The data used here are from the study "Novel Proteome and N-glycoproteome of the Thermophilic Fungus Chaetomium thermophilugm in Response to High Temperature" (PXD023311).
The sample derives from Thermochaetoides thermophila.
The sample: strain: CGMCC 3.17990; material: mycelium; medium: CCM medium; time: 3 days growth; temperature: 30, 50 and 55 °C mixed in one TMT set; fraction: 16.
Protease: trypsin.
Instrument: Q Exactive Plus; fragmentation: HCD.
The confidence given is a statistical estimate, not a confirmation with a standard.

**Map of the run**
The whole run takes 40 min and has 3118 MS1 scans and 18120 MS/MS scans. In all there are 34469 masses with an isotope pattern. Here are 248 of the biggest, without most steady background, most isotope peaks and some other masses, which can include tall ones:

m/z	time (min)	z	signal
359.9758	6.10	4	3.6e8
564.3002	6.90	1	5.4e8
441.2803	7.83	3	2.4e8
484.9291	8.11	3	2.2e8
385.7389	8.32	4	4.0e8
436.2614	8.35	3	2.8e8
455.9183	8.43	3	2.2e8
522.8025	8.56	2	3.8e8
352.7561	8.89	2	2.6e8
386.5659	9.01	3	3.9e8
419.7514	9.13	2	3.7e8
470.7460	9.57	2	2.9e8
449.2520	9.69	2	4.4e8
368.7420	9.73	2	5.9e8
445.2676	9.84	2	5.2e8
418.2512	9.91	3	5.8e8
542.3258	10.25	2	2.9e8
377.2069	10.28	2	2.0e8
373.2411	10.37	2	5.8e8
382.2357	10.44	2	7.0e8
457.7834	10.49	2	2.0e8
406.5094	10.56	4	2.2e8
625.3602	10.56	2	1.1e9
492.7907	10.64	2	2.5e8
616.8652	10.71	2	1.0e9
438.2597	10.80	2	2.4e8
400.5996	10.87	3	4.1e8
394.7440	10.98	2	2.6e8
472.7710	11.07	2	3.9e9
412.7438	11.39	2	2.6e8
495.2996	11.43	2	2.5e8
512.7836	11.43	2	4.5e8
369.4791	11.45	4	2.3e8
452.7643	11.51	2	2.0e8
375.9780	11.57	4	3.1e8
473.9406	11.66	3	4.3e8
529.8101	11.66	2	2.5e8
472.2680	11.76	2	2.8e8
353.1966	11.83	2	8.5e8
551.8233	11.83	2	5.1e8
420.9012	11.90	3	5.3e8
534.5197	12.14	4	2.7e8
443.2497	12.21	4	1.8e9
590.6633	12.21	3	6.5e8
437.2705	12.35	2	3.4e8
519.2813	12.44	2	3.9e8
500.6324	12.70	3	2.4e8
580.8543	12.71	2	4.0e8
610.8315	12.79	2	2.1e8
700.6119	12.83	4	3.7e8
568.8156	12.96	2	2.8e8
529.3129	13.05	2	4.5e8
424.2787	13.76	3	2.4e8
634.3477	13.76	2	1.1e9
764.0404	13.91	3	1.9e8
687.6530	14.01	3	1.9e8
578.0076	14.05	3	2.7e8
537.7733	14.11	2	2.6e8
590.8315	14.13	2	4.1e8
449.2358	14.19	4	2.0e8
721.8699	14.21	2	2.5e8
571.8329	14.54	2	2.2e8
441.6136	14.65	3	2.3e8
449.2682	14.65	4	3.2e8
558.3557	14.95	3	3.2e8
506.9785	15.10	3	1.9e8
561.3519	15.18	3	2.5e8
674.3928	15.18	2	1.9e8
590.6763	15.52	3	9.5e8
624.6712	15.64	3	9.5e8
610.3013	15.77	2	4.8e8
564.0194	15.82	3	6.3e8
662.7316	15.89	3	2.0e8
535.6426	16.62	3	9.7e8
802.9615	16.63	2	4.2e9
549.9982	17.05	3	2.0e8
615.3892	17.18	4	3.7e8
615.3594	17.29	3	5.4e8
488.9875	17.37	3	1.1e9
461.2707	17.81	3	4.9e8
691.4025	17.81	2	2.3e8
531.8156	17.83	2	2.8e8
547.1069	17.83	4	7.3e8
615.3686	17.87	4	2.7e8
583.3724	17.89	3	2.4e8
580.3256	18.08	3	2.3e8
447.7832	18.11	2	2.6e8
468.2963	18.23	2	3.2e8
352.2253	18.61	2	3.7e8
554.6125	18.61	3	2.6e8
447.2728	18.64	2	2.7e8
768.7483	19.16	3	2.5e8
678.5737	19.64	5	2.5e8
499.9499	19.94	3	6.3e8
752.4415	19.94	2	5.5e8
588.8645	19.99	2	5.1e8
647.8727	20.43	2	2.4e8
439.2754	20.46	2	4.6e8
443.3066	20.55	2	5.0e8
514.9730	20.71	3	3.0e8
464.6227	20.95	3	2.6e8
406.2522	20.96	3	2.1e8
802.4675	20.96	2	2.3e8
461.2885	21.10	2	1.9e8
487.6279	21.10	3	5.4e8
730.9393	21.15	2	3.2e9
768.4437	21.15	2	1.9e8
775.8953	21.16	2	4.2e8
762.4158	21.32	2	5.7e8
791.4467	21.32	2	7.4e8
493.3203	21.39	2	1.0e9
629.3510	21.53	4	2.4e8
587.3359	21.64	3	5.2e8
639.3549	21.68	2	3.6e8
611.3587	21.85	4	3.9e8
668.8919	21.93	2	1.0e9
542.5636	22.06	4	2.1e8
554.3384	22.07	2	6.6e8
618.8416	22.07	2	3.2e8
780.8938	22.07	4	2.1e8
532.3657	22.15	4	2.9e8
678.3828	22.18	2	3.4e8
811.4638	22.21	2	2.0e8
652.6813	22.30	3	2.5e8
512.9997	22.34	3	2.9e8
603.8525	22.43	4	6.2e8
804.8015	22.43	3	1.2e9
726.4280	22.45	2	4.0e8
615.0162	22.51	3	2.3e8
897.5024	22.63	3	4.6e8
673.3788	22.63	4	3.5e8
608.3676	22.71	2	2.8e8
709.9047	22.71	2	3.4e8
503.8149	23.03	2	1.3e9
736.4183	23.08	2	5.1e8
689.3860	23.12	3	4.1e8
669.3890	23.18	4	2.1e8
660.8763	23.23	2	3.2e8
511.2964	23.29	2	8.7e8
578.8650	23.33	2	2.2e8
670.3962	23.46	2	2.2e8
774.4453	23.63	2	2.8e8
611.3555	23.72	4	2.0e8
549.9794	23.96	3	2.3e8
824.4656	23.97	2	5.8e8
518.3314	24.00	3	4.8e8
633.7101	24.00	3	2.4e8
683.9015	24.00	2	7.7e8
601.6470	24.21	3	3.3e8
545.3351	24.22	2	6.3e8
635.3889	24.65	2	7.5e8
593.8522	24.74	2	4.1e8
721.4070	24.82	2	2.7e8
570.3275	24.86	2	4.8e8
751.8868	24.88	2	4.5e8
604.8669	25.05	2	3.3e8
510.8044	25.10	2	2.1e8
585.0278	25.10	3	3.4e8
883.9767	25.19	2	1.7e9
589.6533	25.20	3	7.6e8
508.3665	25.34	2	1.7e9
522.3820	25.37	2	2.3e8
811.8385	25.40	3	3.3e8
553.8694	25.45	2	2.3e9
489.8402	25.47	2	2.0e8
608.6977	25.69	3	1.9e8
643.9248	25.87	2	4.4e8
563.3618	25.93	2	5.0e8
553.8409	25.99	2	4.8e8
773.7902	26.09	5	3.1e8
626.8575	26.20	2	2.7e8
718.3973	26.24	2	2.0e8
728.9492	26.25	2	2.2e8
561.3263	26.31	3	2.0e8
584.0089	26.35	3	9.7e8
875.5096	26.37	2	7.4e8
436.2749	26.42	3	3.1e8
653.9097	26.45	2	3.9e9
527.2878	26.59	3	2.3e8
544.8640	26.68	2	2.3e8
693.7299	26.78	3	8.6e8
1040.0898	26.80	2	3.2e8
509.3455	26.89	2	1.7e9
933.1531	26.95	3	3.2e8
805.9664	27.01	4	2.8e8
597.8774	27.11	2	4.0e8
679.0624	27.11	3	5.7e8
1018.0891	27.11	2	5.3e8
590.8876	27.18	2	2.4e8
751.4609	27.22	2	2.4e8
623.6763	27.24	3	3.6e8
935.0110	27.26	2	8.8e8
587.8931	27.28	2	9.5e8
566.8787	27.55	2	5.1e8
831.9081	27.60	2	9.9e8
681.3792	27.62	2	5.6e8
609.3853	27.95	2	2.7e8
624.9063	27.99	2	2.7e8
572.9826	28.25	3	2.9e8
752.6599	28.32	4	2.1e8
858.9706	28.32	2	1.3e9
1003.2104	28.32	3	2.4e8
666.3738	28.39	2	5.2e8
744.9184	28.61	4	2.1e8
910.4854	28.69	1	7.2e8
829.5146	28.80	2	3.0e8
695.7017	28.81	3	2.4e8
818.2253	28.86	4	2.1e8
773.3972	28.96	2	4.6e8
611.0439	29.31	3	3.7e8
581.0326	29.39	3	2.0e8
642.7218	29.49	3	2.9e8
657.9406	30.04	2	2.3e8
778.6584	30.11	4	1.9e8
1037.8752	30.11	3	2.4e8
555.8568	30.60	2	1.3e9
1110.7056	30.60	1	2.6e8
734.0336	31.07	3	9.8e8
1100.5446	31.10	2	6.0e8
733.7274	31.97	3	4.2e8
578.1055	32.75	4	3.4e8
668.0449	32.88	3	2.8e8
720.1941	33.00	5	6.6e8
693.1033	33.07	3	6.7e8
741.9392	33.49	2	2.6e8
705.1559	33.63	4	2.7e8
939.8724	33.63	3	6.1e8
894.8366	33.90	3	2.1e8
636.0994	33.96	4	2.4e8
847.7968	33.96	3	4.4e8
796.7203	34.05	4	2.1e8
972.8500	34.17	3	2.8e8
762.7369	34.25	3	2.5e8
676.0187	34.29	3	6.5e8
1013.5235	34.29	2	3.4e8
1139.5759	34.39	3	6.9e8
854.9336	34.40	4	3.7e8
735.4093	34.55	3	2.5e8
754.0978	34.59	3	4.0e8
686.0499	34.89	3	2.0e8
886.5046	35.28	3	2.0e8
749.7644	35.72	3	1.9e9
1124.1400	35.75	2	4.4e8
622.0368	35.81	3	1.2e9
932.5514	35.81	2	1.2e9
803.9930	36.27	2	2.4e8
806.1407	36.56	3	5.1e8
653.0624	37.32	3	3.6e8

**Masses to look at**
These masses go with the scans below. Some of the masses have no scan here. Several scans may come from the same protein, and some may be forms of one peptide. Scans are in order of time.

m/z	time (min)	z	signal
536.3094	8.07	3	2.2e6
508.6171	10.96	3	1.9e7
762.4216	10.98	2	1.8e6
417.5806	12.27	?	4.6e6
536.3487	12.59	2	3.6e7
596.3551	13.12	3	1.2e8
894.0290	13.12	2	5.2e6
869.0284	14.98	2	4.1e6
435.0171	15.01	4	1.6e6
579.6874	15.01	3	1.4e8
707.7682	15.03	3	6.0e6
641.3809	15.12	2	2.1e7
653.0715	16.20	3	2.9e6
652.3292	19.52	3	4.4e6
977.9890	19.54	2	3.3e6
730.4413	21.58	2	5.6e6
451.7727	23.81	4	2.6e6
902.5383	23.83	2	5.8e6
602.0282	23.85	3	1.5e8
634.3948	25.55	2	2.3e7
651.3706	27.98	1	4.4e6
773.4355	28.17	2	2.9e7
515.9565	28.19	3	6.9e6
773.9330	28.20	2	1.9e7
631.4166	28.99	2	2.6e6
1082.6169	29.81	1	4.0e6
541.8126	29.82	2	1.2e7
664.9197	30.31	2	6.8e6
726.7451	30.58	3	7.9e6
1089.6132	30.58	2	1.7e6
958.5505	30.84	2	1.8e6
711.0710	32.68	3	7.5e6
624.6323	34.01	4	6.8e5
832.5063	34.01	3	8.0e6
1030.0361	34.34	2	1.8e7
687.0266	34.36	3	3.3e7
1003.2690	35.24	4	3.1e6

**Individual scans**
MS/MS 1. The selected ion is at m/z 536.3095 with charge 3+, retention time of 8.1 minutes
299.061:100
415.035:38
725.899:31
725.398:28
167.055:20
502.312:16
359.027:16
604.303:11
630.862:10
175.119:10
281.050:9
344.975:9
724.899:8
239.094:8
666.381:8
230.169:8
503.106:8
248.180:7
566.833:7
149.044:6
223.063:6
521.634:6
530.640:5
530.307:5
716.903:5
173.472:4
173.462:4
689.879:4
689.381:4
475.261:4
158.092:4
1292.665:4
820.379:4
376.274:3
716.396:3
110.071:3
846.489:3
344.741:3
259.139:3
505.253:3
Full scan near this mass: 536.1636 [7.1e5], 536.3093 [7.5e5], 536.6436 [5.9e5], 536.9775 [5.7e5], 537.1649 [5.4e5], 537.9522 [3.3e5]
ID: (tmt)-TK(tmt)VTDEQATR
Chance of being right: 99%
Source protein: Uncharacterized protein (CTHT_0048270, G0SAY8, Chaetomium thermophilum)
What each peak is: 502.312 -> b5++, 604.303 -> y5, 630.862 -> b7++, 175.119 -> y1, 666.381 -> b8++, 230.169 -> whole tag, 566.833 -> b6++, 530.640 -> precursor-H2O+++ 13C, 530.307 -> precursor-H2O+++, 716.903 -> b9++, 475.261 -> y4, 158.092 -> y1-NH3, 820.379 -> y7, 344.741 -> b2++, 259.139 -> y2-NH3

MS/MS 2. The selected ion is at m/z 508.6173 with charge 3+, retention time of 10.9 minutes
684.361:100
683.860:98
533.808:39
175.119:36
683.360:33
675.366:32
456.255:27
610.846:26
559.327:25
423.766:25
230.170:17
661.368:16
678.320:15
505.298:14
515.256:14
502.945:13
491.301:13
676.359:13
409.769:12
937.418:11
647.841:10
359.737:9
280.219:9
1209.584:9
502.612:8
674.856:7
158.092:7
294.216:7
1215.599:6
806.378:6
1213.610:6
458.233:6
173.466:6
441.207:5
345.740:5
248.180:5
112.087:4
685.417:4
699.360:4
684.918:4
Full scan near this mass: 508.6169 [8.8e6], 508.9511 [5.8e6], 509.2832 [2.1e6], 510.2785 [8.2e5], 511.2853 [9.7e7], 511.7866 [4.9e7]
ID: (tmt)-K(tmt)MQYGPGER
Chance of being right: 99%
Source protein: Saccharopine dehydrogenase [NADP(+), L-glutamate-forming] (CTHT_0065790, G0SGC1, Chaetomium thermophilum)
What each peak is: 533.808 -> b5++, 175.119 -> y1, 675.366 -> b8++, 610.846 -> b7++, 423.766 -> b3++, 230.170 -> whole tag, 678.320 -> y6, 505.298 -> b4++, 515.256 -> y5, 502.945 -> precursor-NH3+++, 937.418 -> y8, 359.737 -> b2++, 502.612 -> precursor-H2O+++, 158.092 -> y1-NH3, 294.216 -> b1++, 806.378 -> y7, 458.233 -> y4, 441.207 -> y4-NH3, 112.087 -> immonium R-NH3

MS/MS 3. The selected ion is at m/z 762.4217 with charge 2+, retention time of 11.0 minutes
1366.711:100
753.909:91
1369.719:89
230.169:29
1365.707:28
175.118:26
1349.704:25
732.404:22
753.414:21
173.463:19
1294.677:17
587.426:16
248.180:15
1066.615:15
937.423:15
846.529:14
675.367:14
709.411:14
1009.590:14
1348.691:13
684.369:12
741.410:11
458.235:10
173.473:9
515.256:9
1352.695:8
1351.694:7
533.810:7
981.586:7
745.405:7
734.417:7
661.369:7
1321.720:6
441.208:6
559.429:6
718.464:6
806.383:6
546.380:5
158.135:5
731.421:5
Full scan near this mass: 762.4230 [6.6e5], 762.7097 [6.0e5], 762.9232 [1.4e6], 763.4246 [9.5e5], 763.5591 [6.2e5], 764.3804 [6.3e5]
Same neutral mass as scan 2, in a different charge state and at about the same time. The peaks in common include scan 2's b5++, b8++, y1, y4, y5, y7 and y8.
ID: (tmt)-K(tmt)MQYGPGER
Chance of being right: 99%
Source protein: Saccharopine dehydrogenase [NADP(+), L-glutamate-forming] (CTHT_0065790, G0SGC1, Chaetomium thermophilum)
What each peak is: 753.909 -> precursor-NH3++, 230.169 -> whole tag, 175.118 -> y1, 753.414 -> precursor-H2O++, 587.426 -> b1, 1066.615 -> b5, 937.423 -> y8, 846.529 -> b3, 675.367 -> b8++, 1009.590 -> b4, 458.235 -> y4, 515.256 -> y5, 533.810 -> b5++, 441.208 -> y4-NH3, 559.429 -> a1, 718.464 -> b2, 806.383 -> y7

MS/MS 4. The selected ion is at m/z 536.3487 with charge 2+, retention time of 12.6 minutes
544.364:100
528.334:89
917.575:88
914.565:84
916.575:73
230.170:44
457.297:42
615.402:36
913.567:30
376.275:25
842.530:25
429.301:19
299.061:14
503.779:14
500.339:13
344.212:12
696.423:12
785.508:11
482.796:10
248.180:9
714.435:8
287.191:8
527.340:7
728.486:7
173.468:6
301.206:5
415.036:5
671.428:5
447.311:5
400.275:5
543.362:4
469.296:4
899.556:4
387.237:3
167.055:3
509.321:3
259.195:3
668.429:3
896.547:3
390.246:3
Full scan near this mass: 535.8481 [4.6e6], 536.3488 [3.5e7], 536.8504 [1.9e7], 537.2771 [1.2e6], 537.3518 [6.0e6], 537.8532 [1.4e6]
ID: (tmt)-GGLAPAK(tmt)
Chance of being right: 99%
Source protein: protein disulfide-isomerase (CTHT_0065740, G0SGB6, Chaetomium thermophilum)
What each peak is: 544.364 -> y3, 528.334 -> b4, 230.170 -> whole tag, 457.297 -> b3, 615.402 -> y4, 376.275 -> y1, 429.301 -> a3, 500.339 -> a4, 344.212 -> b2, 696.423 -> b6, 785.508 -> y6, 287.191 -> b1, 527.340 -> precursor-H2O++, 728.486 -> y5, 447.311 -> y2, 259.195 -> a1, 668.429 -> a6

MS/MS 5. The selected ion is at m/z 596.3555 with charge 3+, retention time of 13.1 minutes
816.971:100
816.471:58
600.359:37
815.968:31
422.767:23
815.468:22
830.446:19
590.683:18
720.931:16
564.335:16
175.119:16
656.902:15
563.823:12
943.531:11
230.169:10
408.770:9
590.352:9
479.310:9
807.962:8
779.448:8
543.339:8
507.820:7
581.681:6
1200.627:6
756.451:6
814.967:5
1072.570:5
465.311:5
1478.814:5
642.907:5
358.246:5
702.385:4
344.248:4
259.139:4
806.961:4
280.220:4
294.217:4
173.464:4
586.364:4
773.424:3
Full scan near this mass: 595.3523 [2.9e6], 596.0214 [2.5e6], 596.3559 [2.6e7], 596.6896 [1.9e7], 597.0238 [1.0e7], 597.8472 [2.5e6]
ID: (tmt)-K(tmt)QELGANIQATR
Chance of being right: 99%
Source protein: Dehydrogenase-like protein (CTHT_0028640, G0S7S4, Chaetomium thermophilum)
What each peak is: 600.359 -> b7++, 422.767 -> b3++, 830.446 -> y8, 590.683 -> precursor-NH3+++, 720.931 -> b9++, 175.119 -> y1, 656.902 -> b8++, 943.531 -> y9, 230.169 -> whole tag, 590.352 -> precursor-H2O+++, 479.310 -> b4++, 543.339 -> b6++, 507.820 -> b5++, 1200.627 -> y11, 756.451 -> b10++, 1072.570 -> y10, 358.246 -> b2++, 702.385 -> y6, 259.139 -> y2-NH3, 294.217 -> b1++, 773.424 -> y7

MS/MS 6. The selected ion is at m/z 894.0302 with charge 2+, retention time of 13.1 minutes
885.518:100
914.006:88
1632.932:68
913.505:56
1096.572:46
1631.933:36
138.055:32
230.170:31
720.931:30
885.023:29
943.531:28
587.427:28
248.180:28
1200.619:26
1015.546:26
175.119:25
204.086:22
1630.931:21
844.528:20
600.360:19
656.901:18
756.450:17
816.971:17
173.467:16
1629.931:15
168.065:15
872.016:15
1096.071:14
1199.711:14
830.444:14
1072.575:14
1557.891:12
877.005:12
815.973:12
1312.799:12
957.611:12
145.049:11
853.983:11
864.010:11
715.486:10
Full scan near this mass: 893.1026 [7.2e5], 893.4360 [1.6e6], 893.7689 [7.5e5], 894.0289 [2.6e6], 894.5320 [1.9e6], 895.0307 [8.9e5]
Same neutral mass as scan 5, at another charge and at about the same time. The peaks in common include scan 5's b7++, b8++, b9++, b10++, y1, y8, y9 and y10.
ID: (tmt)-K(tmt)QELGANIQATR
Chance of being right: 99%
Source protein: Dehydrogenase-like protein (CTHT_0028640, G0S7S4, Chaetomium thermophilum)
What each peak is: 885.518 -> precursor-NH3++, 230.170 -> whole tag, 720.931 -> b9++, 885.023 -> precursor-H2O++, 943.531 -> y9, 587.427 -> b1, 175.119 -> y1, 844.528 -> b3, 600.360 -> b7++, 656.901 -> b8++, 756.450 -> b10++, 1199.711 -> b7, 830.444 -> y8, 1072.575 -> y10, 1312.799 -> b8, 957.611 -> b4, 715.486 -> b2

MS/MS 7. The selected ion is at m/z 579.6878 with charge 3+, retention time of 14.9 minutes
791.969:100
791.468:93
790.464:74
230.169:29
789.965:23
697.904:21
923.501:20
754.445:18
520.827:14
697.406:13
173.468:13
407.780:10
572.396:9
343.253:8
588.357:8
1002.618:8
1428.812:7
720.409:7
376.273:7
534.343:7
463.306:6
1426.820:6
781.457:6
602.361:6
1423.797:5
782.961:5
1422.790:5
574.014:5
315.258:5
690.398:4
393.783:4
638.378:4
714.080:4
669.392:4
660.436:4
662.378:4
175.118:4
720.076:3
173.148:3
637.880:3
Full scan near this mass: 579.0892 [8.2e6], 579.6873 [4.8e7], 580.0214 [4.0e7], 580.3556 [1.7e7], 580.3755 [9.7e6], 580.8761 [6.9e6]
ID: (tmt)-LGGK(tmt)PEYASK(tmt)
Chance of being right: 99%
Source protein: protein disulfide-isomerase (CTHT_0065740, G0SGB6, Chaetomium thermophilum)
What each peak is: 230.169 -> whole tag, 697.904 -> y9++, 923.501 -> y6, 520.827 -> b6++, 697.406 -> y4, 407.780 -> b4++, 343.253 -> b1, 376.273 -> y1, 534.343 -> y3, 463.306 -> y2, 602.361 -> b7++, 574.014 -> precursor-NH3+++, 315.258 -> a1, 638.378 -> b8++ 13C, 669.392 -> y8++, 637.880 -> b8++

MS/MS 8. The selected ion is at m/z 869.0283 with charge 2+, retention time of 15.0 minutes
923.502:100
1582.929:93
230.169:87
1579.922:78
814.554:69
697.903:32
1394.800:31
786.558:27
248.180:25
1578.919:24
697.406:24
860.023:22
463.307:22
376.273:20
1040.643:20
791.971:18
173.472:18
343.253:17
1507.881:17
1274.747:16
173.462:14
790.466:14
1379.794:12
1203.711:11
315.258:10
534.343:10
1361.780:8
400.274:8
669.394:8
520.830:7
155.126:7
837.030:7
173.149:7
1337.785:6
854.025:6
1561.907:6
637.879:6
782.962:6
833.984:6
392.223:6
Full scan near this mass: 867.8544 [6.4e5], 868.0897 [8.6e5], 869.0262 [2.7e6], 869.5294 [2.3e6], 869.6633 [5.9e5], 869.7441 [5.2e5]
Same neutral mass as scan 7, in a different charge state and at about the same time. The peaks in common include that scan's b8++, y1, y2, y3, y4, y6, y8++ and y9++.
ID: (tmt)-LGGK(tmt)PEYASK(tmt)
Chance of being right: 99%
Source protein: protein disulfide-isomerase (CTHT_0065740, G0SGB6, Chaetomium thermophilum)
What each peak is: 923.502 -> y6, 230.169 -> whole tag, 814.554 -> b4, 697.903 -> y9++, 1394.800 -> y9, 786.558 -> a4, 697.406 -> y4, 860.023 -> precursor-H2O++, 463.307 -> y2, 376.273 -> y1, 1040.643 -> b6, 343.253 -> b1, 1274.747 -> b8, 1203.711 -> b7, 315.258 -> a1, 534.343 -> y3, 1361.780 -> b9, 400.274 -> b2, 669.394 -> y8++, 520.830 -> b6++, 1337.785 -> y8, 637.879 -> b8++

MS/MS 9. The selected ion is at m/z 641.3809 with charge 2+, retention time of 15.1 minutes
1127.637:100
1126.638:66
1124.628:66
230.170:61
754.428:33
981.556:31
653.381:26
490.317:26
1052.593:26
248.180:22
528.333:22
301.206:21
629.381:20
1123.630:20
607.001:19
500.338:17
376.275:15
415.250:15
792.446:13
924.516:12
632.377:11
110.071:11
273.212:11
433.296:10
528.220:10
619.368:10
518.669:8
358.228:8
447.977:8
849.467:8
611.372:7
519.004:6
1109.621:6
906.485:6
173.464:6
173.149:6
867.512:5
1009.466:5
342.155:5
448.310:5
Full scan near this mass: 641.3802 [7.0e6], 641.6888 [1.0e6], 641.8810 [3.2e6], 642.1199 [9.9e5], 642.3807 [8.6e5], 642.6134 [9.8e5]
ID: (tmt)-AGGITYGGK(tmt)
Chance of being right: 99%
Source protein: propanoyl-CoA C-acyltransferase (CTHT_0001440, G0RZ23, Chaetomium thermophilum)
What each peak is: 230.170 -> whole tag, 754.428 -> y5, 981.556 -> y8, 653.381 -> y4, 490.317 -> y3, 528.333 -> b4, 301.206 -> b1, 629.381 -> b5, 500.338 -> a4, 376.275 -> y1, 415.250 -> b3, 792.446 -> b6, 632.377 -> precursor-H2O++, 273.212 -> a1, 433.296 -> y2, 358.228 -> b2, 849.467 -> b7, 611.372 -> b5-H2O, 906.485 -> b8, 867.512 -> y6

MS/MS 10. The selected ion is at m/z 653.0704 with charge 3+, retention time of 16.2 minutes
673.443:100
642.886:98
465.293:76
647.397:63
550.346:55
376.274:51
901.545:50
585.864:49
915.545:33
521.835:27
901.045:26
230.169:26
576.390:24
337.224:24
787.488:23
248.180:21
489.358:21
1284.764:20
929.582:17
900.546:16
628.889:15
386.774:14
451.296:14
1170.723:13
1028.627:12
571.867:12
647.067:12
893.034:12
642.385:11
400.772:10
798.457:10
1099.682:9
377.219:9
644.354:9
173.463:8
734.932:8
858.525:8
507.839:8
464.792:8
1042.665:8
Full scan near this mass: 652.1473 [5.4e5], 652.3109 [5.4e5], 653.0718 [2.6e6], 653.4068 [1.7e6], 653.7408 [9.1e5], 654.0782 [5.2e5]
ID: (tmt)-K(tmt)NVEIGANPSIK(tmt)
Chance of being right: 99%
Source protein: AAA+ ATPase domain-containing protein (CTHT_0007730, G0RYS5, Chaetomium thermophilum)
What each peak is: 673.443 -> y4, 642.886 -> b8++, 465.293 -> b4++, 647.397 -> precursor-NH3+++, 550.346 -> b6++, 376.274 -> y1, 585.864 -> b7++, 915.545 -> y7, 521.835 -> b5++, 230.169 -> whole tag, 576.390 -> y3, 337.224 -> y4++, 787.488 -> y5, 489.358 -> y2, 1284.764 -> b8, 929.582 -> b4, 1170.723 -> b7, 1028.627 -> y8, 647.067 -> precursor-H2O+++, 400.772 -> b3++, 1099.682 -> b6, 734.932 -> b10++, 858.525 -> y6, 1042.665 -> b5

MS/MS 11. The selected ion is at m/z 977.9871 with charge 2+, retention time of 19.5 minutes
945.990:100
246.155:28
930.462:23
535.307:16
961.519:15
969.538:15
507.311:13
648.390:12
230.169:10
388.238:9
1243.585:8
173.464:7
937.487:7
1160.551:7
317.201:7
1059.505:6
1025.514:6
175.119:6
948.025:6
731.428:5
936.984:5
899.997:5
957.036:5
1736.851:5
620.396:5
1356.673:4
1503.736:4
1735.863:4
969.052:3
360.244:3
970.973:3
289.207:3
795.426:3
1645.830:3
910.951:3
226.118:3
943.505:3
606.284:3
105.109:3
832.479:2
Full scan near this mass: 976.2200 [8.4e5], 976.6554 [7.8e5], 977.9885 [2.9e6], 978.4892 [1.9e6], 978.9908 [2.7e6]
ID: (tmt)-SAFLM(ox)TEPQVASSDAR
Chance of being right: 99%
Source protein: Dehydrogenase-like protein (CTHT_0028640, G0S7S4, Chaetomium thermophilum)
What each peak is: 945.990 -> precursor-CH4SO++, 246.155 -> y2, 930.462 -> y9, 535.307 -> b3, 961.519 -> b7-CH4SO, 507.311 -> a3, 648.390 -> b4, 230.169 -> whole tag, 388.238 -> b2, 1243.585 -> y12-CH4SO, 1160.551 -> y11, 317.201 -> b1, 1059.505 -> y10, 1025.514 -> b7, 175.119 -> y1, 731.428 -> b5-CH4SO, 620.396 -> a4, 1356.673 -> y13-CH4SO, 1503.736 -> y14-CH4SO, 360.244 -> a2, 289.207 -> a1, 795.426 -> b5, 1645.830 -> b14-CH4SO, 606.284 -> y6, 832.479 -> b6-CH4SO

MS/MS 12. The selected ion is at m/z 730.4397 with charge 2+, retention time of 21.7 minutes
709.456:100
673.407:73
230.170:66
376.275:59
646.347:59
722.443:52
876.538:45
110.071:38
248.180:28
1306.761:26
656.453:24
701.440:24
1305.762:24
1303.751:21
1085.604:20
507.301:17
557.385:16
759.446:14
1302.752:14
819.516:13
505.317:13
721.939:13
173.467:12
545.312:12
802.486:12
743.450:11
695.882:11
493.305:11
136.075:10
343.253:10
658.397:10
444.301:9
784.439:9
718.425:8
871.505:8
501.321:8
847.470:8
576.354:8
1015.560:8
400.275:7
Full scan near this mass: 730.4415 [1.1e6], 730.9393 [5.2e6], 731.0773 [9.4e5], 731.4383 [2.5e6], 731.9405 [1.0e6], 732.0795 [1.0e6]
ID: (tmt)-DSILTPVEK(tmt)
Chance of being right: 99%
Source protein: Conserved oligomeric Golgi complex subunit 5 (CTHT_0049930, G0SBE0, Chaetomium thermophilum)
What each peak is: 230.170 -> whole tag, 376.275 -> y1, 701.440 -> y4, 759.446 -> b5, 505.317 -> y2, 545.312 -> b3, 802.486 -> y5, 658.397 -> b4
Looks chimeric with: (tmt)-TILVYGHYDVQPAEK(tmt), charge 3, m/z 731.08; its peaks: 444.301 -> b2, 557.385 -> b3, 576.354 -> y3, 656.453 -> b4, 673.407 -> y4, 819.516 -> b5, 876.538 -> b6, 1015.560 -> y7

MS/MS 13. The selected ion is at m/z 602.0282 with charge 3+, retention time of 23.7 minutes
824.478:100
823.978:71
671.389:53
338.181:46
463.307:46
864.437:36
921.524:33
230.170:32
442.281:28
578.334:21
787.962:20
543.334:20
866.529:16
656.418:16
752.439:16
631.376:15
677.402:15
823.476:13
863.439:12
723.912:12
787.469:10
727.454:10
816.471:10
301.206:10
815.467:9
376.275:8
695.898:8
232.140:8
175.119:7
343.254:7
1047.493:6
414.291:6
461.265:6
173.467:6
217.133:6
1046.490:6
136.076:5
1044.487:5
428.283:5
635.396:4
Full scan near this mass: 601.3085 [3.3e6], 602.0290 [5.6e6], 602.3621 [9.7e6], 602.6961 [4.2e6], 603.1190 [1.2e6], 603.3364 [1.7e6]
ID: (tmt)-AIELARPFVDSK(tmt)
Chance of being right: 99%
Source protein: Trehalase (CTHT_0056580, G0SCB0, Chaetomium thermophilum)
What each peak is: 824.478 -> y5, 671.389 -> b10++, 463.307 -> y2, 921.524 -> y6, 230.170 -> whole tag, 442.281 -> b6++, 578.334 -> y3, 543.334 -> b3, 866.529 -> b6-NH3, 656.418 -> b4, 752.439 -> y11++, 631.376 -> y9++, 677.402 -> y4, 727.454 -> b5, 301.206 -> b1, 376.275 -> y1, 695.898 -> y10++, 414.291 -> b2, 461.265 -> y6++

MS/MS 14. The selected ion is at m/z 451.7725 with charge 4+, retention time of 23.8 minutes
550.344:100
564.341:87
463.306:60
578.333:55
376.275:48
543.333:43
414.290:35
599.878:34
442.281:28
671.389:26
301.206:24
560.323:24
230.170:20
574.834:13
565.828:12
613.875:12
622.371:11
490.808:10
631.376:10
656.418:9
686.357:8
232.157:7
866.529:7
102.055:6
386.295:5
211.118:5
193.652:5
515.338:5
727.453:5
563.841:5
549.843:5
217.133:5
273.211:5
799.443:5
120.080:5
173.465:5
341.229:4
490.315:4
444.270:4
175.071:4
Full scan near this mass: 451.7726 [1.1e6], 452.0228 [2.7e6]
Same neutral mass as scan 13, in a different charge state and at about the same time. Shared peaks include that scan's b4, b5, b6++, b10++, y1, y2, y3 and y9++.
ID: (tmt)-AIELARPFVDSK(tmt)
Chance of being right: 99%
Source protein: Trehalase (CTHT_0056580, G0SCB0, Chaetomium thermophilum)
What each peak is: 564.341 -> b8++, 463.306 -> y2, 578.333 -> y3, 376.275 -> y1, 543.333 -> b3, 414.290 -> b2, 442.281 -> b6++, 671.389 -> b10++, 301.206 -> b1, 560.323 -> y3-H2O, 230.170 -> whole tag, 574.834 -> y8++, 565.828 -> y8-H2O++, 613.875 -> b9++, 622.371 -> y9-H2O++, 490.808 -> b7++, 631.376 -> y9++, 656.418 -> b4, 232.157 -> y2++, 866.529 -> b6-NH3, 102.055 -> immonium E, 386.295 -> a2, 515.338 -> a3, 727.453 -> b5, 273.211 -> a1, 120.080 -> immonium F, 341.229 -> int(LAR)

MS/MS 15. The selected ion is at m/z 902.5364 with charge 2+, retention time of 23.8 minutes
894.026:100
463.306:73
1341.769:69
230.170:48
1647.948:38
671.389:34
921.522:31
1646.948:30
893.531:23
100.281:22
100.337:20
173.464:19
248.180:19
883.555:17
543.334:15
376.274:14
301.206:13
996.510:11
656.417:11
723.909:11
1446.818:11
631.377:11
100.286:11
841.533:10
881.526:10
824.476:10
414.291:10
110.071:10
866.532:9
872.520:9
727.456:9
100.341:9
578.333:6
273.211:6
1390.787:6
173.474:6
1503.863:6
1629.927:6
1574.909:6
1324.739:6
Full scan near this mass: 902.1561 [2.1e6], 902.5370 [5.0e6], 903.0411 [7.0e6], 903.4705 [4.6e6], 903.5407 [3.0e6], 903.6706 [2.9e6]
Same neutral mass as scan 14, in a different charge state and at about the same time. The peaks in common include scan 14's b3, b4, b5, b10++, y1, y2, y3 and y9++.
ID: (tmt)-AIELARPFVDSK(tmt)
Chance of being right: 99%
Source protein: Trehalase (CTHT_0056580, G0SCB0, Chaetomium thermophilum)
What each peak is: 894.026 -> precursor-NH3++, 463.306 -> y2, 1341.769 -> b10, 230.170 -> whole tag, 671.389 -> b10++, 921.522 -> y6, 893.531 -> precursor-H2O++, 883.555 -> b6, 543.334 -> b3, 376.274 -> y1, 301.206 -> b1, 656.417 -> b4, 631.377 -> y9++, 824.476 -> y5, 414.291 -> b2, 866.532 -> b6-NH3, 727.456 -> b5, 578.333 -> y3, 273.211 -> a1, 1390.787 -> y10, 1503.863 -> y11, 1324.739 -> b10-NH3

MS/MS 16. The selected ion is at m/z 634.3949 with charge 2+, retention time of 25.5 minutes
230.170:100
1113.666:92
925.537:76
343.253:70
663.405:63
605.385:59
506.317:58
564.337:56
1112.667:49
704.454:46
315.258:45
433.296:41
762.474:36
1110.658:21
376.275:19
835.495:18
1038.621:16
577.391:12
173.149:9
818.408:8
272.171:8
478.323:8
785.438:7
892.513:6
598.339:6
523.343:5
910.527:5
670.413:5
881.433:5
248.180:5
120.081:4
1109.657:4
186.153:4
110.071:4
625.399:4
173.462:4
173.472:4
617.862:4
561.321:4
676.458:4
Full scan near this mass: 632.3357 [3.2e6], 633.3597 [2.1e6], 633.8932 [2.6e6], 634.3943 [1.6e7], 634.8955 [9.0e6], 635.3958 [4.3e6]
ID: (tmt)-IYVVMGK(tmt)
Chance of being right: 99%
Source protein: Dehydrogenase-like protein (CTHT_0028640, G0S7S4, Chaetomium thermophilum)
What each peak is: 230.170 -> whole tag, 925.537 -> y6, 343.253 -> b1, 663.405 -> y4, 605.385 -> b3, 506.317 -> b2, 564.337 -> y3, 704.454 -> b4, 315.258 -> a1, 433.296 -> y2, 762.474 -> y5, 376.275 -> y1, 835.495 -> b5, 577.391 -> a3, 478.323 -> a2, 892.513 -> b6, 676.458 -> a4

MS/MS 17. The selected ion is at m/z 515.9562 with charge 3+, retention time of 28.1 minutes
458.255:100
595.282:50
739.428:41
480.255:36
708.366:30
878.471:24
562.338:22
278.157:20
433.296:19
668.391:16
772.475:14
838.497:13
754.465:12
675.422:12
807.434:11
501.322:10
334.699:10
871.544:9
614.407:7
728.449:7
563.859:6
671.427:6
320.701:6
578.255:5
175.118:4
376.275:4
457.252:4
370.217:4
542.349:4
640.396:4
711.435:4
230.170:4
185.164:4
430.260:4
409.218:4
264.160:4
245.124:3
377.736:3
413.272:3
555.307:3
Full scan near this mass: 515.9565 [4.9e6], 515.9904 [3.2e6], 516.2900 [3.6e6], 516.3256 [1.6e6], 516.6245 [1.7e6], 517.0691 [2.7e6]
ID: (tmt)-NNPLAVLN(deam)AFSR
Chance of being right: 99%
Source protein: Trehalase (CTHT_0056580, G0SCB0, Chaetomium thermophilum)
What each peak is: 458.255 -> b2, 595.282 -> y5, 739.428 -> b5, 480.255 -> y4, 708.366 -> y6, 878.471 -> y8, 668.391 -> b4, 838.497 -> b6, 807.434 -> y7, 578.255 -> y5-NH3, 175.118 -> y1, 640.396 -> a4, 711.435 -> a5, 230.170 -> whole tag, 430.260 -> a2, 409.218 -> y3, 245.124 -> y2-NH3, 555.307 -> b3

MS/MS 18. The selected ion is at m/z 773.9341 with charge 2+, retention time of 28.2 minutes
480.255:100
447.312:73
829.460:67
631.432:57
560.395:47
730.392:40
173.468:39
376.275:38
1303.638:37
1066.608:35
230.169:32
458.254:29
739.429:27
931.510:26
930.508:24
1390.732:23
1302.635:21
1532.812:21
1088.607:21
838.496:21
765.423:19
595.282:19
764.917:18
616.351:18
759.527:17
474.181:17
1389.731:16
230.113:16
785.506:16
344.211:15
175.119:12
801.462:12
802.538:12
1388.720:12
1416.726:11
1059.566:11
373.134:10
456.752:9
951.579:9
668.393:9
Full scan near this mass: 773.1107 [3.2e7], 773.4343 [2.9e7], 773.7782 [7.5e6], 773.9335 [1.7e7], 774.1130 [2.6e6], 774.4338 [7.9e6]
ID: (tmt)-NNPLAVLN(deam)AFSR with an M+1 precursor
Chance of being right: 90%
Source protein: Trehalase (CTHT_0056580, G0SCB0, Chaetomium thermophilum)
What each peak is: 480.255 -> y4, 1066.608 -> b8, 230.169 -> whole tag, 458.254 -> b2, 739.429 -> b5, 1088.607 -> y10, 838.496 -> b6, 765.423 -> precursor-NH3++ 13C, 595.282 -> y5, 764.917 -> precursor-NH3++, 344.211 -> b1, 175.119 -> y1, 951.579 -> b7, 668.393 -> b4

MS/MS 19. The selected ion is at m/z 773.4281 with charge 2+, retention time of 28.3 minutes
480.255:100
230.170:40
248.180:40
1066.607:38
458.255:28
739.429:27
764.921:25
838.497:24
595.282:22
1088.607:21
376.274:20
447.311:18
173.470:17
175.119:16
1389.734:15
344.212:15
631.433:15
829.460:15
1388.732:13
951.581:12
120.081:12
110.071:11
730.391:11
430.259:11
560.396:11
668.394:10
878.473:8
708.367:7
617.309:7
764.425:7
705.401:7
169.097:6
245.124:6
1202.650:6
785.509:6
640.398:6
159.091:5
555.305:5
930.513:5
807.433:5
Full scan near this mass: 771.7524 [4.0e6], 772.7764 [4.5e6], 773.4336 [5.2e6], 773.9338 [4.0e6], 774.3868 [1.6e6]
Same neutral mass as scan 17, at another charge and at about the same time. Shared peaks include that scan's b5, b6, y1, y4, y5, y6, y7 and y8.
ID: (tmt)-NNPLAVLN(deam)AFSR
Chance of being right: 99%
Source protein: Trehalase (CTHT_0056580, G0SCB0, Chaetomium thermophilum)
What each peak is: 480.255 -> y4, 230.170 -> whole tag, 1066.607 -> b8, 458.255 -> b2, 739.429 -> b5, 764.921 -> precursor-NH3++, 838.497 -> b6, 595.282 -> y5, 1088.607 -> y10, 175.119 -> y1, 344.212 -> b1, 951.581 -> b7, 120.081 -> immonium F, 430.259 -> a2, 668.394 -> b4, 878.473 -> y8, 708.367 -> y6, 764.425 -> precursor-H2O++, 245.124 -> y2-NH3, 1202.650 -> y11, 640.398 -> a4, 555.305 -> b3, 807.433 -> y7

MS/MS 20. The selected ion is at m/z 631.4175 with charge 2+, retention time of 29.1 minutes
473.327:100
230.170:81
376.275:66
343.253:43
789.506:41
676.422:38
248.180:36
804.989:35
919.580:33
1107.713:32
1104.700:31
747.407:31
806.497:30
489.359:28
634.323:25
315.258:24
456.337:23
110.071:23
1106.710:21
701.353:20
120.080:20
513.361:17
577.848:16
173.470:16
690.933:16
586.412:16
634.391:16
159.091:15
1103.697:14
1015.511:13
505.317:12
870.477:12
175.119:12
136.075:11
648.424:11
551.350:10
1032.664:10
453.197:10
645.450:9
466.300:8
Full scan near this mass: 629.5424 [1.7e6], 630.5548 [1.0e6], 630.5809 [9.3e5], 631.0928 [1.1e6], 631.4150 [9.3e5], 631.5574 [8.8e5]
ID: (tmt)-ILGYLPK(tmt)
Chance of being right: 99%
Source protein: ATP-dependent RNA helicase (CTHT_0006600, G0RYG4, Chaetomium thermophilum)
What each peak is: 473.327 -> y2, 230.170 -> whole tag, 376.275 -> y1, 343.253 -> b1, 789.506 -> b5, 676.422 -> b4, 919.580 -> y6, 806.497 -> y5, 315.258 -> a1, 456.337 -> b2, 513.361 -> b3, 586.412 -> y3, 136.075 -> immonium Y, 648.424 -> a4

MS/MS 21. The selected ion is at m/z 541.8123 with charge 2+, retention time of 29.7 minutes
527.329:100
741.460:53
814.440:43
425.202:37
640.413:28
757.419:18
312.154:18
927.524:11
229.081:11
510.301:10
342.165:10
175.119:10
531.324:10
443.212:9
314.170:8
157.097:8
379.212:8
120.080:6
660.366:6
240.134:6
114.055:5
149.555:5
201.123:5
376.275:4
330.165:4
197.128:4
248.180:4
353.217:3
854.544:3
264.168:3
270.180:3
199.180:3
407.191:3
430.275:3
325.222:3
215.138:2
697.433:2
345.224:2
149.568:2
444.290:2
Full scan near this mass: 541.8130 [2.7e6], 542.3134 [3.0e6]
ID: (ac)-ADLTIPAALR
Chance of being right: 99%
Source protein: Uncharacterized protein (CTHT_0055590, G0SC19, Chaetomium thermophilum)
What each peak is: 527.329 -> y5, 741.460 -> y7, 425.202 -> b4-H2O, 640.413 -> y6, 312.154 -> int(DLT-H2O), 229.081 -> b2, 510.301 -> y5-NH3, 342.165 -> b3, 175.119 -> y1, 443.212 -> b4, 314.170 -> a3, 240.134 -> int(PAA), 114.055 -> b1, 330.165 -> int(DLT), 197.128 -> int(LT-H2O), 353.217 -> int(IPAA), 854.544 -> y8, 264.168 -> y5++, 430.275 -> y4, 215.138 -> int(LT)

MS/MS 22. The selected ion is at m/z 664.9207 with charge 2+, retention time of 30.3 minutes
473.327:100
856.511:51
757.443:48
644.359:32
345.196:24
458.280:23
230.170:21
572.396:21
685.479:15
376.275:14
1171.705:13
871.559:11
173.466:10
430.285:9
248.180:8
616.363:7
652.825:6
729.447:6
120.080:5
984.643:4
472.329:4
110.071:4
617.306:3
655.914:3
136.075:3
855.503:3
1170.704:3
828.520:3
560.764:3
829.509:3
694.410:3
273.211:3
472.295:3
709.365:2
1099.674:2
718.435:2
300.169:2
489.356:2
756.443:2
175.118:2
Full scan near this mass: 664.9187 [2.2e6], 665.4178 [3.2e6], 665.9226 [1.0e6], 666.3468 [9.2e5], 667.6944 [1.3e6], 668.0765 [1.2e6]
ID: (tmt)-DLWLVPK(tmt)
Chance of being right: 99%
Source protein: Uncharacterized protein (CTHT_0026470, G0S6J8, Chaetomium thermophilum)
What each peak is: 473.327 -> y2, 856.511 -> b5, 757.443 -> b4, 644.359 -> b3, 345.196 -> b1, 458.280 -> b2, 230.170 -> whole tag, 572.396 -> y3, 685.479 -> y4, 376.275 -> y1, 871.559 -> y5, 430.285 -> a2, 616.363 -> a3, 729.447 -> a4, 984.643 -> y6, 655.914 -> precursor-H2O++, 828.520 -> a5, 300.169 -> int(LW)

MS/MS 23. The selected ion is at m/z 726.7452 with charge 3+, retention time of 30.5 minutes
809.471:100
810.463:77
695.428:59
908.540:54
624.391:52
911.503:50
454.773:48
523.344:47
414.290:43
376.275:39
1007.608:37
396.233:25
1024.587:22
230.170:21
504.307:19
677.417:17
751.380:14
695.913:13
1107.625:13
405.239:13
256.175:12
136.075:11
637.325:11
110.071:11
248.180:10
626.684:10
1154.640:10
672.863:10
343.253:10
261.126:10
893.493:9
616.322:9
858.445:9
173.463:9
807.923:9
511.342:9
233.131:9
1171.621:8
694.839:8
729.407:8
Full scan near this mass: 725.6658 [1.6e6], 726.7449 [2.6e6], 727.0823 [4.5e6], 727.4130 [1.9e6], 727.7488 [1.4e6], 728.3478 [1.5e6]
ID: (tmt)-LAPPSNVVM(ox)LTDATFK(tmt)
Chance of being right: 99%
Source protein: protein disulfide-isomerase (CTHT_0065740, G0SGB6, Chaetomium thermophilum)
What each peak is: 809.471 -> b6, 695.428 -> b5, 908.540 -> b7, 624.391 -> y3, 911.503 -> y6, 523.344 -> y2, 414.290 -> b2, 376.275 -> y1, 1007.608 -> b8, 1024.587 -> y7, 230.170 -> whole tag, 677.417 -> b5-H2O, 1107.625 -> y8-CH4SO, 1154.640 -> b9, 343.253 -> b1, 261.126 -> int(M(ox)L), 893.493 -> y6-H2O, 511.342 -> b3, 233.131 -> int(M(ox)L-CO), 1171.621 -> y8

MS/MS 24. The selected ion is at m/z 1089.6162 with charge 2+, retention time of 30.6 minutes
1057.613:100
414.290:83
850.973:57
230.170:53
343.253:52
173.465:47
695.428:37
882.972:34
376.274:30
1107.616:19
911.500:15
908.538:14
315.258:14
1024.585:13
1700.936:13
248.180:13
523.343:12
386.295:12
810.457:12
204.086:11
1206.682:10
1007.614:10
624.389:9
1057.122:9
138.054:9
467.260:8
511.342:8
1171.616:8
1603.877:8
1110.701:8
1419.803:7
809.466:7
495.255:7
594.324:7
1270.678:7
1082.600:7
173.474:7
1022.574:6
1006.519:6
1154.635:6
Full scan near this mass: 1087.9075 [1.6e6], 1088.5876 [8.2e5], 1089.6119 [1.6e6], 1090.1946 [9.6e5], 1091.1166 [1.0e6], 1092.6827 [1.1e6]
The same neutral mass as scan 23, at another charge and at about the same time. The peaks in common include that scan's b8, b9, y1, y2, y3, y6, y7 and y8.
ID: (tmt)-LAPPSNVVM(ox)LTDATFK(tmt)
Chance of being right: 99%
Source protein: protein disulfide-isomerase (CTHT_0065740, G0SGB6, Chaetomium thermophilum)
What each peak is: 1057.613 -> precursor-CH4SO++, 414.290 -> b2, 850.973 -> y14-CH4SO++, 230.170 -> whole tag, 343.253 -> b1, 695.428 -> b5, 882.972 -> y14++, 376.274 -> y1, 1107.616 -> y8-CH4SO, 911.500 -> y6, 908.538 -> b7, 315.258 -> a1, 1024.585 -> y7, 1700.936 -> y14-CH4SO, 523.343 -> y2, 386.295 -> a2, 810.457 -> y5, 1206.682 -> y9-CH4SO, 1007.614 -> b8, 624.389 -> y3, 511.342 -> b3, 1171.616 -> y8, 1603.877 -> y13-CH4SO, 1419.803 -> y11-CH4SO, 809.466 -> b6, 495.255 -> int(PPSNV), 594.324 -> int(PPSNVV), 1270.678 -> y9, 1154.635 -> b9

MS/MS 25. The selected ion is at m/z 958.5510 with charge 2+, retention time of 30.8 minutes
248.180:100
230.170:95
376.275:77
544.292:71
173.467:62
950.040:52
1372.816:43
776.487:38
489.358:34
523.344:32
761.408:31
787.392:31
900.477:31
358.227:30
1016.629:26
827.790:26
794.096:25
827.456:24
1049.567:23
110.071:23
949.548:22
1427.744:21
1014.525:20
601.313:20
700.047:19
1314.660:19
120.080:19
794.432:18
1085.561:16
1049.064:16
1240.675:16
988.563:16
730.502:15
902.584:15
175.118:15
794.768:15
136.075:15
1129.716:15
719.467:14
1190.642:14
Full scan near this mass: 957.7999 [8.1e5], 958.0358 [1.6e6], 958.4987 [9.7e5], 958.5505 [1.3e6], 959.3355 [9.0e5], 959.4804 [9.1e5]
ID: (tmt)-QADGWLNATQILK(tmt)
Chance of being right: 99%
Source protein: Transcription factor SWI6 (CTHT_0064820, G0SG28, Chaetomium thermophilum)
What each peak is: 230.170 -> whole tag, 376.275 -> y1, 544.292 -> b3, 950.040 -> precursor-NH3++, 1372.816 -> y10, 489.358 -> y2, 787.392 -> b5, 900.477 -> b6, 358.227 -> b1, 1016.629 -> y7, 949.548 -> precursor-H2O++, 1427.744 -> b11, 1014.525 -> b7, 601.313 -> b4, 1314.660 -> b10, 1085.561 -> b8, 730.502 -> y4, 902.584 -> y6, 1129.716 -> y8

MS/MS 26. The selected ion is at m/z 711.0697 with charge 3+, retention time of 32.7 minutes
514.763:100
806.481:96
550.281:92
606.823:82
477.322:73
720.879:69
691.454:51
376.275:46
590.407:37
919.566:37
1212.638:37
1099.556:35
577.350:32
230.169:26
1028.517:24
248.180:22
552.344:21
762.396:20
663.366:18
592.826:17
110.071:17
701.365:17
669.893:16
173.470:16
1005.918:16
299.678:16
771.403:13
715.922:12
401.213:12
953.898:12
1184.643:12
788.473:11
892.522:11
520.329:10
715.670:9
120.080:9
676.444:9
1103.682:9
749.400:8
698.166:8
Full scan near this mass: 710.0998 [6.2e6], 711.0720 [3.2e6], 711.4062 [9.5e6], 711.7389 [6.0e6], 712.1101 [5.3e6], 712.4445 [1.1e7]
ID: (tmt)-RPDSEVDALIDTLTK(tmt)
Chance of being right: 99%
Source protein: Transcription factor SWI6 (CTHT_0064820, G0SG28, Chaetomium thermophilum)
What each peak is: 514.763 -> b7++, 806.481 -> y5, 550.281 -> b8++, 606.823 -> b9++, 477.322 -> y2, 720.879 -> b11++, 691.454 -> y4, 376.275 -> y1, 590.407 -> y3, 919.566 -> y6, 1212.638 -> b9, 1099.556 -> b8, 230.169 -> whole tag, 1028.517 -> b7, 552.344 -> y8++, 762.396 -> b12-H2O++, 663.366 -> b10++, 299.678 -> b3++, 771.403 -> b12++, 1184.643 -> a9, 788.473 -> y5-H2O, 1103.682 -> y8

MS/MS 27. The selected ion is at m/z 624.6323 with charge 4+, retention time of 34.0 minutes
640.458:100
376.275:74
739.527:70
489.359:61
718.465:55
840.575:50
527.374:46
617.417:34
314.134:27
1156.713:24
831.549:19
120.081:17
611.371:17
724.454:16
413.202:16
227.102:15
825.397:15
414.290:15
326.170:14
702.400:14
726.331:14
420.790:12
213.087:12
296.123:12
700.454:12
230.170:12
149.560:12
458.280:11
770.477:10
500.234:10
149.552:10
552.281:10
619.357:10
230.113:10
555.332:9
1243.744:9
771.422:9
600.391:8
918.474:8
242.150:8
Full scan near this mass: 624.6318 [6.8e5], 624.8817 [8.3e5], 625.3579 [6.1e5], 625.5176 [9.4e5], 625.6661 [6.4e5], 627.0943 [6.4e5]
ID: (tmt)-LAILVTPDTVSPEVITQLK(tmt)
Chance of being right: 99%
Source protein: glycogenin glucosyltransferase (CTHT_0028360, G0S7J4, Chaetomium thermophilum)
What each peak is: 640.458 -> b4, 376.275 -> y1, 739.527 -> b5, 489.359 -> y2, 718.465 -> y4, 840.575 -> b6, 527.374 -> b3, 617.417 -> y3, 314.134 -> int(TPD), 1156.713 -> y8, 831.549 -> y5, 413.202 -> int(VTPD), 227.102 -> int(PE), 414.290 -> b2, 326.170 -> int(PEV), 213.087 -> int(PD), 296.123 -> int(TPD-H2O), 700.454 -> y4-H2O, 230.170 -> whole tag, 500.234 -> int(PDTVS), 230.113 -> int(TQ), 1243.744 -> y9, 600.391 -> y3-NH3, 242.150 -> int(QL)

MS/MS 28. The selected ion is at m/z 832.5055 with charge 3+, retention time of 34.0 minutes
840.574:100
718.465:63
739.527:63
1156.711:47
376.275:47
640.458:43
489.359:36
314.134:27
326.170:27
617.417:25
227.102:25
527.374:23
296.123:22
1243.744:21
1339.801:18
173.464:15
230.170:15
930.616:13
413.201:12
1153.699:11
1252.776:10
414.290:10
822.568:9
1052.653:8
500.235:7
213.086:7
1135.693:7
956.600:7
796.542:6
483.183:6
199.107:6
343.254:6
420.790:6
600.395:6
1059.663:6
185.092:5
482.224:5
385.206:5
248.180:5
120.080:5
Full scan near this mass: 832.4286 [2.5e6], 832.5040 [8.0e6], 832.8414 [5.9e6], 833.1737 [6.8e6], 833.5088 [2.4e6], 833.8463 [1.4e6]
The same neutral mass as scan 27, at another charge and at about the same time. The peaks in common include that scan's b5, b6, y1, y2, y3, y4, y8 and y9.
ID: (tmt)-LAILVTPDTVSPEVITQLK(tmt)
Chance of being right: 99%
Source protein: glycogenin glucosyltransferase (CTHT_0028360, G0S7J4, Chaetomium thermophilum)
What each peak is: 840.574 -> b6, 718.465 -> y4, 739.527 -> b5, 1156.711 -> y8, 376.275 -> y1, 640.458 -> b4, 489.359 -> y2, 314.134 -> int(TPD), 326.170 -> int(PEV), 617.417 -> y3, 227.102 -> int(PE), 527.374 -> b3, 296.123 -> int(TPD-H2O), 1243.744 -> y9, 1339.801 -> b11, 230.170 -> whole tag, 930.616 -> y6, 413.201 -> int(VTPD), 1153.699 -> b9, 1252.776 -> b10, 414.290 -> b2, 822.568 -> b6-H2O, 1052.653 -> b8, 500.235 -> int(PDTVS), 213.086 -> int(PD), 1135.693 -> b9-H2O, 199.107 -> int(TP), 343.254 -> b1, 600.395 -> y3-NH3, 1059.663 -> y7, 185.092 -> int(SP), 385.206 -> int(TVSP)

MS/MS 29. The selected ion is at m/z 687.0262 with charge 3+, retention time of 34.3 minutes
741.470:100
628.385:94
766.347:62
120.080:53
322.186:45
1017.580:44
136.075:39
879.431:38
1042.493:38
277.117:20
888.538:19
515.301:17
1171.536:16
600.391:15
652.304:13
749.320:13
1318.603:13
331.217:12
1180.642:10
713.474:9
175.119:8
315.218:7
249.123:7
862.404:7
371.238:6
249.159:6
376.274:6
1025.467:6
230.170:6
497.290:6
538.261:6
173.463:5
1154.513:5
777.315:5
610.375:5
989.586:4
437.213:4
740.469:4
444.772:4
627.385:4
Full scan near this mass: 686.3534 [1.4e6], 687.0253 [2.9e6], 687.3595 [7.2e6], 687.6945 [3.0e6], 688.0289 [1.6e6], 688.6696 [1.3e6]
ID: (tmt)-TPSLIFEYINNTDFR
Chance of being right: 99%
Source protein: Casein kinase II subunit alpha (CTHT_0060510, G0SF20, Chaetomium thermophilum)
What each peak is: 741.470 -> b5, 628.385 -> b4, 766.347 -> y6, 120.080 -> immonium F, 322.186 -> y2, 1017.580 -> b7, 136.075 -> immonium Y, 879.431 -> y7, 1042.493 -> y8, 277.117 -> int(FE), 888.538 -> b6, 515.301 -> b3, 1171.536 -> y9, 600.391 -> a4, 652.304 -> y5, 749.320 -> y6-NH3, 1318.603 -> y10, 331.217 -> b1, 1180.642 -> b8, 713.474 -> a5, 175.119 -> y1, 249.123 -> int(FE-CO), 862.404 -> y7-NH3, 1025.467 -> y8-NH3, 230.170 -> whole tag, 497.290 -> b3-H2O, 538.261 -> y4, 1154.513 -> y9-NH3, 610.375 -> b4-H2O, 989.586 -> a7, 437.213 -> y3

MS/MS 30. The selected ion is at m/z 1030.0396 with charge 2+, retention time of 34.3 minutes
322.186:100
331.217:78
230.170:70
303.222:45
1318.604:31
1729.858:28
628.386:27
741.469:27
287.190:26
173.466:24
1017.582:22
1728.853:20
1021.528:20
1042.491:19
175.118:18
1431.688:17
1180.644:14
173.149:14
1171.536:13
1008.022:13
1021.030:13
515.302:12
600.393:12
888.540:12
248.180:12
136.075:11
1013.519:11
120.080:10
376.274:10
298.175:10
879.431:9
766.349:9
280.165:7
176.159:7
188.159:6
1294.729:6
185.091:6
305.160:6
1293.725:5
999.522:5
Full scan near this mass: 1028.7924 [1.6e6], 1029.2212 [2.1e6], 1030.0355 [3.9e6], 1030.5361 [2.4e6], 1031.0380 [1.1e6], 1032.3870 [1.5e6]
Same neutral mass as scan 29, at another charge and at about the same time. Recurring here: that scan's b8, y1, y2, y6, y7, y8, y9 and y10.
ID: (tmt)-TPSLIFEYINNTDFR
Chance of being right: 99%
Source protein: Casein kinase II subunit alpha (CTHT_0060510, G0SF20, Chaetomium thermophilum)
What each peak is: 322.186 -> y2, 331.217 -> b1, 230.170 -> whole tag, 303.222 -> a1, 1318.604 -> y10, 1729.858 -> y14 13C, 628.386 -> b4, 741.469 -> b5, 1017.582 -> b7, 1728.853 -> y14, 1021.528 -> precursor-NH3++, 1042.491 -> y8, 175.118 -> y1, 1431.688 -> y11, 1180.644 -> b8, 1171.536 -> y9, 1021.030 -> precursor-H2O++, 515.302 -> b3, 600.393 -> a4, 888.540 -> b6, 136.075 -> immonium Y, 120.080 -> immonium F, 298.175 -> int(PSL), 879.431 -> y7, 766.349 -> y6, 280.165 -> int(PSL-H2O), 1294.729 -> b9 13C, 185.091 -> int(PS), 305.160 -> y2-NH3, 1293.725 -> b9

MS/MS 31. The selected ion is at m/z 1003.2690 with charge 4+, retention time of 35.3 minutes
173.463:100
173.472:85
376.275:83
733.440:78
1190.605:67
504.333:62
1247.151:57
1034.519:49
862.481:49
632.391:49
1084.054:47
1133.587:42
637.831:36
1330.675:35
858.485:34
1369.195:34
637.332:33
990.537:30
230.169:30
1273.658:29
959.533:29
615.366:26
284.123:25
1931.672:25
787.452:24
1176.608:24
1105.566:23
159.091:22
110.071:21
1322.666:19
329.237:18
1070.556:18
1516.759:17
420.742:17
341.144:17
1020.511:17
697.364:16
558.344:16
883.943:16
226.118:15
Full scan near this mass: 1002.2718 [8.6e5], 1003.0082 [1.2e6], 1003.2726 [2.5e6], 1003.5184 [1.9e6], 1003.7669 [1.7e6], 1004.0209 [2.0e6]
ID: (tmt)-VTQQTATTFDAAATFFHVVNIWGPADQETQQK(tmt) with an M+1 precursor
Chance of being right: 99%
Source protein: Uncharacterized protein (CTHT_0055590, G0SC19, Chaetomium thermophilum)
What each peak is: 376.275 -> y1, 733.440 -> y4, 1190.605 -> b20++, 504.333 -> y2, 1247.151 -> b21++, 1034.519 -> b17++, 862.481 -> y5, 632.391 -> y3, 1084.054 -> b18++, 1133.587 -> b19++, 637.831 -> y9++ 13C, 1330.675 -> y10, 858.485 -> b6, 637.332 -> y9++, 990.537 -> y6, 230.169 -> whole tag, 1273.658 -> y9, 959.533 -> b7, 615.366 -> y3-NH3, 284.123 -> int(PAD), 787.452 -> b5, 1176.608 -> y8, 1105.566 -> y7, 159.091 -> immonium W, 110.071 -> immonium H, 1322.666 -> b10, 329.237 -> b1, 1516.759 -> y11, 341.144 -> int(GPAD), 558.344 -> b3, 226.118 -> int(GPA)

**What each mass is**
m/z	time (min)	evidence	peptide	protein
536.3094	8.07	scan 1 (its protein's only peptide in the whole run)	(tmt)-TK(tmt)VTDEQATR	Uncharacterized protein (G0SAY8) (rests on one peptide)
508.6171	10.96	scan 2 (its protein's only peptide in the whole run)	(tmt)-K(tmt)MQYGPGER	Saccharopine dehydrogenase [NADP(+), L-glutamate-forming] (G0SGC1) (rests on one peptide)
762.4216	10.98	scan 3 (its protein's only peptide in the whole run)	(tmt)-K(tmt)MQYGPGER	Saccharopine dehydrogenase [NADP(+), L-glutamate-forming] (G0SGC1) (rests on one peptide)
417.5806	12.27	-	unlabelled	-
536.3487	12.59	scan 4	(tmt)-GGLAPAK(tmt)	protein disulfide-isomerase (G0SGB6)
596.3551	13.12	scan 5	(tmt)-K(tmt)QELGANIQATR	Dehydrogenase-like protein (G0S7S4)
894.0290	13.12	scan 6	(tmt)-K(tmt)QELGANIQATR	Dehydrogenase-like protein (G0S7S4)
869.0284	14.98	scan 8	(tmt)-LGGK(tmt)PEYASK(tmt)	protein disulfide-isomerase (G0SGB6)
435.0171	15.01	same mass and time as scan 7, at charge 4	(tmt)-LGGK(tmt)PEYASK(tmt)	protein disulfide-isomerase (G0SGB6)
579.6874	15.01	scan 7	(tmt)-LGGK(tmt)PEYASK(tmt)	protein disulfide-isomerase (G0SGB6)
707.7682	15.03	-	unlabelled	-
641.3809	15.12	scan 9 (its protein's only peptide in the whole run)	(tmt)-AGGITYGGK(tmt)	propanoyl-CoA C-acyltransferase (G0RZ23) (rests on one peptide)
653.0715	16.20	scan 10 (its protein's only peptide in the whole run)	(tmt)-K(tmt)NVEIGANPSIK(tmt)	AAA+ ATPase domain-containing protein (G0RYS5) (rests on one peptide)
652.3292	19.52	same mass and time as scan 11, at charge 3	(tmt)-SAFLM(ox)TEPQVASSDAR	Dehydrogenase-like protein (G0S7S4)
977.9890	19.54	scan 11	(tmt)-SAFLM(ox)TEPQVASSDAR	Dehydrogenase-like protein (G0S7S4)
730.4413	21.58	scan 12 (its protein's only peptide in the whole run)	(tmt)-DSILTPVEK(tmt)	Conserved oligomeric Golgi complex subunit 5 (G0SBE0) (rests on one peptide)
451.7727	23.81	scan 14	(tmt)-AIELARPFVDSK(tmt)	Trehalase (G0SCB0)
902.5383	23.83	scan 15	(tmt)-AIELARPFVDSK(tmt)	Trehalase (G0SCB0)
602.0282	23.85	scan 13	(tmt)-AIELARPFVDSK(tmt)	Trehalase (G0SCB0)
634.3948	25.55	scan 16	(tmt)-IYVVMGK(tmt)	Dehydrogenase-like protein (G0S7S4)
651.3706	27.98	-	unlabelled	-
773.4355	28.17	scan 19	(tmt)-NNPLAVLN(deam)AFSR	Trehalase (G0SCB0)
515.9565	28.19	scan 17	(tmt)-NNPLAVLN(deam)AFSR	Trehalase (G0SCB0)
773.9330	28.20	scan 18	(tmt)-NNPLAVLN(deam)AFSR with an M+1 precursor	Trehalase (G0SCB0)
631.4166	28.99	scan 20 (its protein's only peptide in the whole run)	(tmt)-ILGYLPK(tmt)	ATP-dependent RNA helicase (G0RYG4) (rests on one peptide)
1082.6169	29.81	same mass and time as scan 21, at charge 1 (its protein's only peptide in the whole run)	(ac)-ADLTIPAALR	Uncharacterized protein (G0SC19) (rests on one peptide)
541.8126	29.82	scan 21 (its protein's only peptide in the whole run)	(ac)-ADLTIPAALR	Uncharacterized protein (G0SC19) (rests on one peptide)
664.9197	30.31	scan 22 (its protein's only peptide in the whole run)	(tmt)-DLWLVPK(tmt)	Uncharacterized protein (G0S6J8) (rests on one peptide)
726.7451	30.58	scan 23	(tmt)-LAPPSNVVM(ox)LTDATFK(tmt)	protein disulfide-isomerase (G0SGB6)
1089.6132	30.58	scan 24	(tmt)-LAPPSNVVM(ox)LTDATFK(tmt)	protein disulfide-isomerase (G0SGB6)
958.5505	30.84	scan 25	(tmt)-QADGWLNATQILK(tmt)	Transcription factor SWI6 (G0SG28)
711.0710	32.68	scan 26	(tmt)-RPDSEVDALIDTLTK(tmt)	Transcription factor SWI6 (G0SG28)
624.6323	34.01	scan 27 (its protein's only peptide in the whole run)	(tmt)-LAILVTPDTVSPEVITQLK(tmt)	glycogenin glucosyltransferase (G0S7J4) (rests on one peptide)
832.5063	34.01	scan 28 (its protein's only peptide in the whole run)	(tmt)-LAILVTPDTVSPEVITQLK(tmt)	glycogenin glucosyltransferase (G0S7J4) (rests on one peptide)
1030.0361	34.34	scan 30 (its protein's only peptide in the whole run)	(tmt)-TPSLIFEYINNTDFR	Casein kinase II subunit alpha (G0SF20) (rests on one peptide)
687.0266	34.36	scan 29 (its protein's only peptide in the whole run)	(tmt)-TPSLIFEYINNTDFR	Casein kinase II subunit alpha (G0SF20) (rests on one peptide)
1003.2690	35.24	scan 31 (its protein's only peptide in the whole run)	(tmt)-VTQQTATTFDAAATFFHVVNIWGPADQETQQK(tmt) with an M+1 precursor	Uncharacterized protein (G0SC19) (rests on one peptide)

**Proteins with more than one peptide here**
- Scans 4, 7, 8, 23 and 24: 3 peptides of protein disulfide-isomerase (CTHT_0065740, G0SGB6, Chaetomium thermophilum). These scans cover residues 137-152, 317-326 and 338-344 of its 372 residues.
- Scans 5, 6, 11 and 16: 3 peptides of Dehydrogenase-like protein (CTHT_0028640, G0S7S4, Chaetomium thermophilum). These scans cover residues 143-158, 190-196 and 439-450 of its 454 residues.
- Scans 13, 14, 15, 17, 18 and 19: 2 peptides of Trehalase (CTHT_0056580, G0SCB0, Chaetomium thermophilum). These scans cover residues 45-56 and 483-494 of its 709 residues.
- Scans 21 and 31: 2 peptides of Uncharacterized protein (CTHT_0055590, G0SC19, Chaetomium thermophilum). These scans cover residues 2-11 and 112-143 of its 399 residues.
- Scans 25 and 26: 2 peptides of Transcription factor SWI6 (CTHT_0064820, G0SG28, Chaetomium thermophilum). These scans cover residues 79-91 and 783-797 of its 824 residues.